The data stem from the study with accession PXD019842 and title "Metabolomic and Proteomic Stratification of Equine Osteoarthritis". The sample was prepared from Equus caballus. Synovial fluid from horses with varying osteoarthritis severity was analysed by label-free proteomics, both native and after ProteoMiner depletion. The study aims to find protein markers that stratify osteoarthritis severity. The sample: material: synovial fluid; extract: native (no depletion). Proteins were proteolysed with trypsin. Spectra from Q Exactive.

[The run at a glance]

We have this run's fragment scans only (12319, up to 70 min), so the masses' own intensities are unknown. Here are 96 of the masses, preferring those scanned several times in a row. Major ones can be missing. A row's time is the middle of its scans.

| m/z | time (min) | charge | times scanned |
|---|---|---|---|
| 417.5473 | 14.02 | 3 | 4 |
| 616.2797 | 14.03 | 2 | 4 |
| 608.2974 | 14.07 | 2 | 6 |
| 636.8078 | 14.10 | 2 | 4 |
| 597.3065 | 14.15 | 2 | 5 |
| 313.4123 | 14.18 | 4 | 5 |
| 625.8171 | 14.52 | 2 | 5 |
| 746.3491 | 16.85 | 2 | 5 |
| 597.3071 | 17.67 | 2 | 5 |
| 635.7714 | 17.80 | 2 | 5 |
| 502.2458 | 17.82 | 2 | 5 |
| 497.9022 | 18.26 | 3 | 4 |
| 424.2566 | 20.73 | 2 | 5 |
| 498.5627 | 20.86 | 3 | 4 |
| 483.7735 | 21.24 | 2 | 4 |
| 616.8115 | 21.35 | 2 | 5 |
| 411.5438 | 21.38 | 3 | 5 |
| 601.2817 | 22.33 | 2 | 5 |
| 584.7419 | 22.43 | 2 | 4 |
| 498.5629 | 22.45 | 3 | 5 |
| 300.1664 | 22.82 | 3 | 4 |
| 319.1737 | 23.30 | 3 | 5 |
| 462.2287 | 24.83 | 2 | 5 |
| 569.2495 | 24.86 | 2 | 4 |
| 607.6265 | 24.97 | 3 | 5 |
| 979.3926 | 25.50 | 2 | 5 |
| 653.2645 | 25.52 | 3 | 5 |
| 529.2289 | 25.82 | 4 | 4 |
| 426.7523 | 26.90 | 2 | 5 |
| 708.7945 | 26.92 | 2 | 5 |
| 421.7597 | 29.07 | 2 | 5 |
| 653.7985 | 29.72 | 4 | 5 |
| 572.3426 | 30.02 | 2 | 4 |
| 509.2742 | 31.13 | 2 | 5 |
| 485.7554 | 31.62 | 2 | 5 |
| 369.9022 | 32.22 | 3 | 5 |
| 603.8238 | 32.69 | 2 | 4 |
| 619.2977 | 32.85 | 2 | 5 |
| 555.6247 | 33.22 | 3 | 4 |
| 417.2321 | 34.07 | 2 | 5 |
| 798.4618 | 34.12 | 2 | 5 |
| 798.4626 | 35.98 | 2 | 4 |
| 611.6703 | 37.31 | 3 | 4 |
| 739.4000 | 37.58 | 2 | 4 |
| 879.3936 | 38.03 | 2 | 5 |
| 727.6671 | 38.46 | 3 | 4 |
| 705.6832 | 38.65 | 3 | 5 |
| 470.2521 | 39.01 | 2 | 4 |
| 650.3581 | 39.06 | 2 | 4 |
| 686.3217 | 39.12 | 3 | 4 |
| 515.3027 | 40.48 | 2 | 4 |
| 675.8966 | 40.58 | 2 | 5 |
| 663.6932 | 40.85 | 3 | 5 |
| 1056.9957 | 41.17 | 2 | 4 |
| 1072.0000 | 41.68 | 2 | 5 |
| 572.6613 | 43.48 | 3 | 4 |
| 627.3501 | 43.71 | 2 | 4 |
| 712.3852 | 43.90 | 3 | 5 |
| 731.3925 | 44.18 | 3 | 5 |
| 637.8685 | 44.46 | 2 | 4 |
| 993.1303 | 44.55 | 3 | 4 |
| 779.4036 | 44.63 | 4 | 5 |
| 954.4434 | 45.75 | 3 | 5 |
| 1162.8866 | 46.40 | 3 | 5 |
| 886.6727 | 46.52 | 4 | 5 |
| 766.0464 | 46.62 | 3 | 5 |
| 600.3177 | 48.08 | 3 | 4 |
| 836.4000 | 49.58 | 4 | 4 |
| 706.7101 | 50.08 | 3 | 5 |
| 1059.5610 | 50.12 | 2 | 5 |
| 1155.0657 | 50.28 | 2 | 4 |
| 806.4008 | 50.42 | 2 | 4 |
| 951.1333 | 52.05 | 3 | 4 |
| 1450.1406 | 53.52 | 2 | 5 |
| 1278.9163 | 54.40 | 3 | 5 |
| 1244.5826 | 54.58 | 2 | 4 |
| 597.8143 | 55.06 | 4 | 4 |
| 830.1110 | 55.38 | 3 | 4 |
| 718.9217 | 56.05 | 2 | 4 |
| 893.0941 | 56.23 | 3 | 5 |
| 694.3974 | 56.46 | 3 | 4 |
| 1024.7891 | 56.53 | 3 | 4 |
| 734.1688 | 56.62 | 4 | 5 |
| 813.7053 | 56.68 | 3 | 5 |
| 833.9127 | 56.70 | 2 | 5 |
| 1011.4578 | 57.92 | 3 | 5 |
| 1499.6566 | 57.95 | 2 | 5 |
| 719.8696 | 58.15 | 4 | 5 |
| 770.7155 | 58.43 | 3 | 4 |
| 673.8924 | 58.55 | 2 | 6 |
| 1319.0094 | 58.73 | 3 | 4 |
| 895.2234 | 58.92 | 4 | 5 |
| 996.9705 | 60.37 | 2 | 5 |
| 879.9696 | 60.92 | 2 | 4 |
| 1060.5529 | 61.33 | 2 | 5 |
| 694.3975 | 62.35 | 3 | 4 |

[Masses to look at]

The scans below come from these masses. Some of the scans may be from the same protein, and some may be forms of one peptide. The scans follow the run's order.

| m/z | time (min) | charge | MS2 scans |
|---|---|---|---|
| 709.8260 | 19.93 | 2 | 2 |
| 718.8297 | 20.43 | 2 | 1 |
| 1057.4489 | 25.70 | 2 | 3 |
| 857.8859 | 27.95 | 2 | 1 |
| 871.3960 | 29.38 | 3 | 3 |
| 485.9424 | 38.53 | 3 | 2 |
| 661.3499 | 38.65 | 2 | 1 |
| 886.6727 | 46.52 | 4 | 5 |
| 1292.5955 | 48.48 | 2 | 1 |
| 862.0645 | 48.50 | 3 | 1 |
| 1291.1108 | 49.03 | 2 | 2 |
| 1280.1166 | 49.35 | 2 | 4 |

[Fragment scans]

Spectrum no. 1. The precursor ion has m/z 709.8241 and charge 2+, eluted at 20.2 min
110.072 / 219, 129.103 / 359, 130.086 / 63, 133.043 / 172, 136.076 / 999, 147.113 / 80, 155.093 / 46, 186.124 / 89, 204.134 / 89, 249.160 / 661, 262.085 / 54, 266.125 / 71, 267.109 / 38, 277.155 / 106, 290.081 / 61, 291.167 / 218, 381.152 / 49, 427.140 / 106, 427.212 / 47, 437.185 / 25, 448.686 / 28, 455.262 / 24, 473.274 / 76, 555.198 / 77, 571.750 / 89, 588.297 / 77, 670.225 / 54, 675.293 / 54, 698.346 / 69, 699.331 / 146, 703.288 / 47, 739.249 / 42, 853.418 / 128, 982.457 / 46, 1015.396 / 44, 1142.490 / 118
Assignments:
  147.113 y1 +K
  204.134 y2 +G
  291.167 y3 +S
  473.274 y5 +S[Dehydrated]I
  588.297 y6 +D
  853.418 y8 +HQ
  427.212 y8 2+
  982.457 y9 +E
  1142.490 y10 +C[Carbamidomethyl]
  571.750 y10 2+
  277.155 b2 +YI
  437.185 b3 +C[Carbamidomethyl]
  703.288 b5 +EH
  1015.396 b8 +QDS[Dehydrated]
  129.103 y1-H2O
  130.086 y1-NH3
  186.124 y2-H2O
  455.262 y5-H2O
  698.346 y7-H2O
  699.331 y7-NH3
  249.160 a2
  675.293 a5
  262.085 internal C[Carbamidomethyl]E-CO
  266.125 internal HQ
  267.109 internal EH
  290.081 internal C[Carbamidomethyl]E
  381.152 internal HQD
  427.140 internal C[Carbamidomethyl]EH
  555.198 internal C[Carbamidomethyl]EHQ
  110.072 H immonium
  133.043 C(cam) immonium
  136.076 Y immonium
Best match: YIC[Carbamidomethyl]EHQDS[Dehydrated]ISGK, probability 85%

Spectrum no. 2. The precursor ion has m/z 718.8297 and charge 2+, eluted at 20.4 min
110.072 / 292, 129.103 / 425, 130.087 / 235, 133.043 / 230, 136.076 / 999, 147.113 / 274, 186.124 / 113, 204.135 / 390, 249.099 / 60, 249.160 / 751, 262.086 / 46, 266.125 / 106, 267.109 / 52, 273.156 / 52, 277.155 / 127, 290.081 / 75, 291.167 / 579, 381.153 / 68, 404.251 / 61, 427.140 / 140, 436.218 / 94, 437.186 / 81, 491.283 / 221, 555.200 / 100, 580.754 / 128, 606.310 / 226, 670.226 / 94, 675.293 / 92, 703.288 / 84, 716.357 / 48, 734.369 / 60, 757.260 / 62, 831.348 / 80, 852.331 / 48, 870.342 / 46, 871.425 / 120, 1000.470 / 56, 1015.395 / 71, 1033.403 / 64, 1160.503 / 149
Relative to scan 1, this peptide measures about 18.01 Da heavier. The peaks in common include scan 1's b2, b3, b5, y1, y2 and y3. Moved by the same mass, divided by the ion's charge: that scan's b8 to 1033.403, y5 to 491.283, y6 to 606.310, y8 to 871.425, y8 2+ to 436.218.
Assignments:
  147.113 y1 +K
  204.135 y2 +G
  291.167 y3 +S
  404.251 y4 +I
  491.283 y5 +S
  606.310 y6 +D
  734.369 y7 +Q
  871.425 y8 +H
  436.218 y8 2+
  1000.470 y9 +E
  1160.503 y10 +C[Carbamidomethyl]
  580.754 y10 2+
  277.155 b2 +YI
  437.186 b3 +C[Carbamidomethyl]
  703.288 b5 +EH
  831.348 b6 +Q
  1033.403 b8 +DS
  129.103 y1-H2O
  130.087 y1-NH3
  186.124 y2-H2O
  273.156 y3-H2O
  716.357 y7-H2O
  1015.395 b8-H2O
  249.160 a2
  675.293 a5
  249.099 internal EH-H2O
  262.086 internal C[Carbamidomethyl]E-CO
  266.125 internal HQ
  267.109 internal EH
  290.081 internal C[Carbamidomethyl]E
  381.153 internal HQD
  427.140 internal C[Carbamidomethyl]EH
  555.200 internal C[Carbamidomethyl]EHQ
  110.072 H immonium
  133.043 C(cam) immonium
  136.076 Y immonium
Best match: YIC[Carbamidomethyl]EHQDSISGK, probability 99%

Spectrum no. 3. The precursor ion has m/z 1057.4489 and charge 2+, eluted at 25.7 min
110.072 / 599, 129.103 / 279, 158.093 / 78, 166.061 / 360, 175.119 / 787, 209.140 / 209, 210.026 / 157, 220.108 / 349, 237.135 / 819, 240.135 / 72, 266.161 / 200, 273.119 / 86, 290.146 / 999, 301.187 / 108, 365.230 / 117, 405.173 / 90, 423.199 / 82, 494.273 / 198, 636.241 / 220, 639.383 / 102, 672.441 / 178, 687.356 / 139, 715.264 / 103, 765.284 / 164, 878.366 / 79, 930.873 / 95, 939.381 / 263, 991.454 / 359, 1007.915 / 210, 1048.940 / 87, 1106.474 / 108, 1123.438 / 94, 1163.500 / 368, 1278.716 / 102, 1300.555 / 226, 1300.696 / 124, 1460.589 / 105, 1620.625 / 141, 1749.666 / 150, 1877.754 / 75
Assignments:
  175.119 y1 +R
  290.146 y2 +D
  405.173 y3 +D
  636.241 y5 +C[Carbamidomethyl]A
  765.284 y6 +E
  878.366 y7 +L
  991.454 y8 +L
  1106.474 y9 +D
  1163.500 y10 +G
  1300.555 y11 +H
  1460.589 y12 +C[Carbamidomethyl]
  1620.625 y13 +C[Carbamidomethyl]
  1749.666 y14 +E
  1877.754 y15 +K
  939.381 y15 2+
  1007.915 y16 2+ +H
  237.135 b2 +VH
  365.230 b3 +K
  494.273 b4 +E
  1123.438 b9
  158.093 y1-NH3
  273.119 y2-NH3
  930.873 y15-NH3 2+
  209.140 a2
  1048.940 precursor-NH3 2+
  266.161 internal HK
  423.199 internal HGDL
  110.072 H immonium
Best match: VHKEC[Carbamidomethyl]C[Carbamidomethyl]HGDLLEC[Carbamidomethyl]ADDR, probability 99%

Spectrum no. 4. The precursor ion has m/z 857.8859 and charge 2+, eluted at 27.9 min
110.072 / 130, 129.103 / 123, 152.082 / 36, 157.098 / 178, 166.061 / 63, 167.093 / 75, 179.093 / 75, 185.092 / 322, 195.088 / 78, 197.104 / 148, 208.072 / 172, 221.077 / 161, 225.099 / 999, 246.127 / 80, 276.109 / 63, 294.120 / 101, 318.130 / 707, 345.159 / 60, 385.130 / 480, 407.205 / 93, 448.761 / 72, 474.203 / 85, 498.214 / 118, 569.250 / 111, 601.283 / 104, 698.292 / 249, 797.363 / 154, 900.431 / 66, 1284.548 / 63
Assignments:
  221.077 y2 +SD
  318.130 y3 +P
  225.099 b2 +SH
  385.130 b3 +C[Carbamidomethyl]
  498.214 b4 +I
  569.250 b5 +A
  698.292 b6 +E
  797.363 b7 +V
  1284.548 b11
  197.104 a2
  157.098 internal PS-CO
  185.092 internal PS
  345.159 internal C[Carbamidomethyl]IA
  474.203 internal C[Carbamidomethyl]IAE
  110.072 H immonium
Best match: SHC[Carbamidomethyl]IAEVKEDDLPSD, probability 99%

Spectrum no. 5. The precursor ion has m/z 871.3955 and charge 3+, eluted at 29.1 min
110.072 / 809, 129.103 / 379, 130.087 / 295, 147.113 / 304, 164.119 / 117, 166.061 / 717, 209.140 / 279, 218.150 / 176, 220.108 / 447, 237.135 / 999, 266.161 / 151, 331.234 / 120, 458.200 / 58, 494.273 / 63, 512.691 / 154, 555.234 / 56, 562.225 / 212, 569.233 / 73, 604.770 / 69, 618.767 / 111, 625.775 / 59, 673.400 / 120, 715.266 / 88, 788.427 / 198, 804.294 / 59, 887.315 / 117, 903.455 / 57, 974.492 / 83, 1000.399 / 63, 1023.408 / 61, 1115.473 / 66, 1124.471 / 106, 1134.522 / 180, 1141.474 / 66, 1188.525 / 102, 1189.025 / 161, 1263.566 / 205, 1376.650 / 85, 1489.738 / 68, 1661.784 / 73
Relative to scan 3, the neutral mass is about 498.28 Da heavier. Recurring here: scan 3's b2 and b4. Shifted by that mass: that scan's y1 to 673.400 (y6 here), y2 to 788.427 (y7 here), y3 to 903.455 (y8 here), y5 to 1134.522 (y10 here), y6 to 1263.566 (y11 here).
Assignments:
  147.113 y1 +K
  218.150 y2 +A
  331.234 y3 +L
  673.400 y6 +RAD
  788.427 y7 +D
  903.455 y8 +D
  974.492 y9 +A
  1134.522 y10 +C[Carbamidomethyl]
  1263.566 y11 +E
  1376.650 y12 +L
  1489.738 y13 +L
  1661.784 y15 +GD
  1124.471 y19 2+
  1188.525 y20 2+ +K
  237.135 b2 +VH
  494.273 b4 +KE
  562.225 b9 2+
  618.767 b10 2+ +L
  1141.474 b19 2+
  129.103 y1-H2O
  130.087 y1-NH3
  1115.473 y19-H2O 2+
  209.140 a2
  266.161 internal HK
  458.200 internal ADDR
  555.234 internal HKEC[Carbamidomethyl]
  110.072 H immonium
  1189.025 y20 2+ isotope
Best match: VHKEC[Carbamidomethyl]C[Carbamidomethyl]HGDLLEC[Carbamidomethyl]ADDRADLAK, probability 99%

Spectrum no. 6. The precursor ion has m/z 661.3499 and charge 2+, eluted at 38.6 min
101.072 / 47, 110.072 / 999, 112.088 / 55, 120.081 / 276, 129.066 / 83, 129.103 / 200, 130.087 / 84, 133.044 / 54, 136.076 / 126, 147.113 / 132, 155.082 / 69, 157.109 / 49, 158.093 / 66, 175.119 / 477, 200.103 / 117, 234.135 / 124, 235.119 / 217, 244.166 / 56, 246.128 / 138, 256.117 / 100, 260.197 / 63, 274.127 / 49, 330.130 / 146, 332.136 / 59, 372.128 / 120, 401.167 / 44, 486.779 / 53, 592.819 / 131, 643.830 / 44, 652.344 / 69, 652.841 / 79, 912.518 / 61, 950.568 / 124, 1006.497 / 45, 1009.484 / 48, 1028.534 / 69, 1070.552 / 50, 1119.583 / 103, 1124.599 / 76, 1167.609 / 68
Assignments:
  175.119 y1 +R
  950.568 y8
  592.819 y10 2+ +PD[Cation:Na]
  235.119 b2 +HP
  372.128 b3 +D[Cation:Na]
  157.109 y1-H2O
  158.093 y1-NH3
  1070.552 y9-NH3
  1167.609 y10-NH3
  652.344 precursor-H2O 2+
  652.841 precursor-NH3 2+
  110.072 H immonium
  112.088 R-NH3 immonium
  136.076 Y immonium
Best match: HPDYSVSLLLR + a sodium ion in place of a proton (+21.982 Da) (site open), probability 40%

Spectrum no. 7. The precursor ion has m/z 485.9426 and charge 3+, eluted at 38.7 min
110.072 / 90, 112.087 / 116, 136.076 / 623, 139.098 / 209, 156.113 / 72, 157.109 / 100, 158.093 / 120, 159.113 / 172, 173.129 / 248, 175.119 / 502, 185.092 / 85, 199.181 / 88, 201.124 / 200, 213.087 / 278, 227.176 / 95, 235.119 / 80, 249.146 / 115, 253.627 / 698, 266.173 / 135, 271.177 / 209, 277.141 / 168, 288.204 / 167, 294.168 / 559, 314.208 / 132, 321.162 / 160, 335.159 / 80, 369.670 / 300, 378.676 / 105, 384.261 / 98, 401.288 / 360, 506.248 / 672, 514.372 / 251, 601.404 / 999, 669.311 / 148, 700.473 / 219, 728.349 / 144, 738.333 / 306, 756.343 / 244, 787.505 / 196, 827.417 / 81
Assignments:
  175.119 y1 +R
  288.204 y2 +L
  401.288 y3 +L
  514.372 y4 +L
  601.404 y5 +S
  700.473 y6 +V
  787.505 y7 +S
  294.168 b2 +RH
  506.248 b4 +PD
  253.627 b4 2+
  669.311 b5 +Y
  335.159 b5 2+
  756.343 b6 +S
  378.676 b6 2+
  157.109 y1-H2O
  158.093 y1-NH3
  271.177 y2-NH3
  384.261 y3-NH3
  277.141 b2-NH3
  738.333 b6-H2O
  369.670 b6-H2O 2+
  266.173 a2
  728.349 a6
  173.129 internal SL-CO
  185.092 internal PD-CO
  199.181 internal LL-CO
  201.124 internal SL
  213.087 internal PD
  227.176 internal LL
  235.119 internal HP
  314.208 internal SLL
  110.072 H immonium
  112.087 R-NH3 immonium
  136.076 Y immonium
Best match: RHPDYSVSLLLR, probability 99%

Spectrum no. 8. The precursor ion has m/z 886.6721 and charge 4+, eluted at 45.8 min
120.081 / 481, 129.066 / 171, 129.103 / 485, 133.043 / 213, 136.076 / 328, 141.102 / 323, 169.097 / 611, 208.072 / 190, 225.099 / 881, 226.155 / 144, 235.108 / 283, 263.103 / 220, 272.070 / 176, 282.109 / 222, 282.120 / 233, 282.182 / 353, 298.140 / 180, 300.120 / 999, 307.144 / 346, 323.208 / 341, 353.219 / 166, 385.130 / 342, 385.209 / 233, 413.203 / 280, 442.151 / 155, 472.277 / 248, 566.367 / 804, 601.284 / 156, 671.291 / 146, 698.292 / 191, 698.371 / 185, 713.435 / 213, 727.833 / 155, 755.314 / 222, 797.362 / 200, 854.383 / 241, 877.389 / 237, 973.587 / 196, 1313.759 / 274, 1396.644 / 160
Assignments:
  307.144 y2 +C[Carbamidomethyl]K
  1396.644 y12
  225.099 b2 +SH
  385.130 b3 +C[Carbamidomethyl]
  698.292 b6 +IAE
  797.362 b7 +V
  671.291 b11 2+
  727.833 b12 2+ +L
  877.389 b15 2+ +PSD
  129.103 y1-H2O
  282.109 internal PSD-H2O
  282.182 internal LPA
  300.120 internal PSD
  353.219 internal PALA
  413.203 internal DLPS
  120.081 F immonium
  133.043 C(cam) immonium
Best match: SHC[Carbamidomethyl]IAEVK[Carbamidomethyl]EDDLPSDLPALAADFAEDKEIC[Carbamidomethyl]K, probability 10%; SHC[Carbamidomethyl]IAEVKE[Carbamidomethyl]DDLPSDLPALAADFAEDKEIC[Carbamidomethyl]K, probability 10%; SHC[Carbamidomethyl]IAE[Carbamidomethyl]VKEDDLPSDLPALAADFAEDKEIC[Carbamidomethyl]K, probability 10%; SHC[Carbamidomethyl]IAEVKED[Carbamidomethyl]DLPSDLPALAADFAEDKEIC[Carbamidomethyl]K, probability 5%
The doubt is over which residue is modified.

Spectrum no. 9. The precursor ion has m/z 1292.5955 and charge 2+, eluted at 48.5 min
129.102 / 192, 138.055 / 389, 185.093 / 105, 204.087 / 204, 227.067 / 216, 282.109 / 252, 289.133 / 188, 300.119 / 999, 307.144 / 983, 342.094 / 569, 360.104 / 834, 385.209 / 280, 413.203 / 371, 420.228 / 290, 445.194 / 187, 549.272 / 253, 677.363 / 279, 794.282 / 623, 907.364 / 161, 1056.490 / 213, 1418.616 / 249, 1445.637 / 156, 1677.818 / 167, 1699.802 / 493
Assignments:
  307.144 y2 +C[Carbamidomethyl]K
  420.228 y3 +I
  549.272 y4 +E
  677.363 y5 +K
  1677.818 y15
  1056.490 y19 2+
  360.104 b3 +EDD
  794.282 b7
  907.364 b8 +L
  1445.637 b14
  129.102 y1-H2O
  289.133 y2-H2O
  227.067 b2-H2O
  342.094 b3-H2O
  185.093 internal PS
  413.203 internal DLPS
Best match: EDDLPSDLPALAADFAEDKEIC[Carbamidomethyl]K, carrying a sodium ion in place of a proton (+21.982 Da) at an undetermined site, probability 40%

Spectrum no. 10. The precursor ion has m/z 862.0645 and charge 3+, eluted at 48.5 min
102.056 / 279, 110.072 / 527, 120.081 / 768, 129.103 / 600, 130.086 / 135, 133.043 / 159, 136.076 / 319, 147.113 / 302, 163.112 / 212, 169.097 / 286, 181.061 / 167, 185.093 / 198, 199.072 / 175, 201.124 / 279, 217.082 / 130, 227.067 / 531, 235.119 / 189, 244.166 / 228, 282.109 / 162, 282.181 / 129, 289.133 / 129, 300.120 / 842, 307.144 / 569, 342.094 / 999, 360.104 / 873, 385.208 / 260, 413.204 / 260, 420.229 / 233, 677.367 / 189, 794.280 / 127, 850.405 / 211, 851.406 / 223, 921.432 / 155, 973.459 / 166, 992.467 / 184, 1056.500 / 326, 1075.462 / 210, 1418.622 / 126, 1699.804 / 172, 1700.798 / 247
Assignments:
  147.113 y1 +K
  307.144 y2 +C[Carbamidomethyl]
  420.229 y3 +I
  677.367 y5 +KE
  921.432 y7 +ED
  992.467 y8 +A
  1418.622 y12
  1699.804 y15 +PAL
  850.405 y15 2+
  1056.500 y19 2+
  360.104 b3 +EDD
  129.103 y1-H2O
  130.086 y1-NH3
  289.133 y2-H2O
  227.067 b2-H2O
  342.094 b3-H2O
  102.056 a1
  217.082 a2
  169.097 internal PA
  185.093 internal PS
  282.109 internal PSD-H2O
  282.181 internal LPA
  300.120 internal PSD
  413.204 internal DLPS
  120.081 F immonium
  133.043 C(cam) immonium
  1700.798 y15 isotope
Best match: EDDLPSDLPALAADFAEDKEIC[Carbamidomethyl]K with a sodium ion in place of a proton (+21.982 Da); the site is not settled, probability 40%

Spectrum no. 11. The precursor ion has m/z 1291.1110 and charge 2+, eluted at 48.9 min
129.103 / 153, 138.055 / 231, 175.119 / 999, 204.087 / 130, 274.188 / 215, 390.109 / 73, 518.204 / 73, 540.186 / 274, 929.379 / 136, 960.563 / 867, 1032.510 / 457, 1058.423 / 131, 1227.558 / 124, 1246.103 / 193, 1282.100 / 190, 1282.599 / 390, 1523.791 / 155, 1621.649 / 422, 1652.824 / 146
Assignments:
  175.119 y1 +R
  274.188 y2 +V
  960.563 y8
  1523.791 y13
  1652.824 y14 +E
  540.186 b4
  929.379 b7 +LFE
  1058.423 b8 +E
  1621.649 b13
  1282.100 precursor-H2O 2+
  1282.599 precursor-NH3 2+
Best match: KNC[Carbamidomethyl]DLFEEVGEYDFQNALIVR with a sodium ion in place of a proton (+21.982 Da) (unlocalised), probability 40%

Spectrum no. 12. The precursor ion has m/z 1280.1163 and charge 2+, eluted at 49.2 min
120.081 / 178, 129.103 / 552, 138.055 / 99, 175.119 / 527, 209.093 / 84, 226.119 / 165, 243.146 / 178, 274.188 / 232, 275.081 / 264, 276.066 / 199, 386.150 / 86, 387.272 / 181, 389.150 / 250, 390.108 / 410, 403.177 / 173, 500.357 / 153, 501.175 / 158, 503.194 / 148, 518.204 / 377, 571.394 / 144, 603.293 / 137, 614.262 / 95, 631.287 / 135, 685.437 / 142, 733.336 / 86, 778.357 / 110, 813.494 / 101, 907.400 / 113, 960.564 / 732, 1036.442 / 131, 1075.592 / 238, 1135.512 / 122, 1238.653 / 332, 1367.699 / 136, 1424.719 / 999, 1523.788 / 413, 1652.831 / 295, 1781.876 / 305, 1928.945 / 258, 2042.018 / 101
Assignments:
  175.119 y1 +R
  274.188 y2 +V
  387.272 y3 +I
  500.357 y4 +L
  571.394 y5 +A
  685.437 y6 +N
  813.494 y7 +Q
  960.564 y8 +F
  1075.592 y9 +D
  1238.653 y10 +Y
  1367.699 y11 +E
  1424.719 y12 +G
  1523.788 y13 +V
  1652.831 y14 +E
  1781.876 y15 +E
  1928.945 y16 +F
  2042.018 y17 +L
  243.146 b2 +KN
  403.177 b3 +C[Carbamidomethyl]
  518.204 b4 +D
  631.287 b5 +L
  778.357 b6 +F
  907.400 b7 +E
  1036.442 b8 +E
  1135.512 b9 +V
  226.119 b2-NH3
  386.150 b3-NH3
  501.175 b4-NH3
  614.262 b5-NH3
  603.293 a5
  275.081 internal NC[Carbamidomethyl]
  276.066 internal C[Carbamidomethyl]D
  389.150 internal C[Carbamidomethyl]DL
  390.108 internal NC[Carbamidomethyl]D
  503.194 internal NC[Carbamidomethyl]DL
  120.081 F immonium
Best match: KNC[Carbamidomethyl]DLFEEVGEYDFQNALIVR, probability 99%

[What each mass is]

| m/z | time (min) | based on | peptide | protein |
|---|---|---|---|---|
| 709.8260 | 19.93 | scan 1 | YIC[Carbamidomethyl]EHQDS[Dehydrated]ISGK | ALB |
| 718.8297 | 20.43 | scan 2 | YIC[Carbamidomethyl]EHQDSISGK | ALB |
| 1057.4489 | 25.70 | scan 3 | VHKEC[Carbamidomethyl]C[Carbamidomethyl]HGDLLEC[Carbamidomethyl]ADDR | ALB |
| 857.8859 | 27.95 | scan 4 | SHC[Carbamidomethyl]IAEVKEDDLPSD | ALB |
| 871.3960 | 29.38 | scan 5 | VHKEC[Carbamidomethyl]C[Carbamidomethyl]HGDLLEC[Carbamidomethyl]ADDRADLAK | ALB |
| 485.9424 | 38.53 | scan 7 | RHPDYSVSLLLR | ALB |
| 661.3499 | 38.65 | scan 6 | HPDYSVSLLLR, carrying a sodium ion in place of a proton (+21.982 Da) at an undetermined site (only a guess) | ALB, if the peptide is right |
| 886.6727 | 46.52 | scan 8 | SHC[Carbamidomethyl]IAEVK[Carbamidomethyl]EDDLPSDLPALAADFAEDKEIC[Carbamidomethyl]K (only a guess) | ALB, if the peptide is right |
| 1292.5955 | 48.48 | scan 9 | EDDLPSDLPALAADFAEDKEIC[Carbamidomethyl]K + a sodium ion in place of a proton (+21.982 Da) (site open) (only a guess) | ALB, if the peptide is right |
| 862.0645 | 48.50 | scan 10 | EDDLPSDLPALAADFAEDKEIC[Carbamidomethyl]K with a sodium ion in place of a proton (+21.982 Da) (unlocalised) (only a guess) | ALB, if the peptide is right |
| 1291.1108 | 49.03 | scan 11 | KNC[Carbamidomethyl]DLFEEVGEYDFQNALIVR with a sodium ion in place of a proton (+21.982 Da) (unlocalised) (only a guess) | ALB, if the peptide is right |
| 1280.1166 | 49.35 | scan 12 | KNC[Carbamidomethyl]DLFEEVGEYDFQNALIVR | ALB |

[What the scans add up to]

- Scans 1, 2, 3, 4, 5, 7 and 12: 6 peptides of Albumin (ALB, P35747). These scans cover residues 264-297, 310-324, 360-371 and 413-433 of its 607 residues. Scans 6, 8, 9, 10 and 11 may belong here too.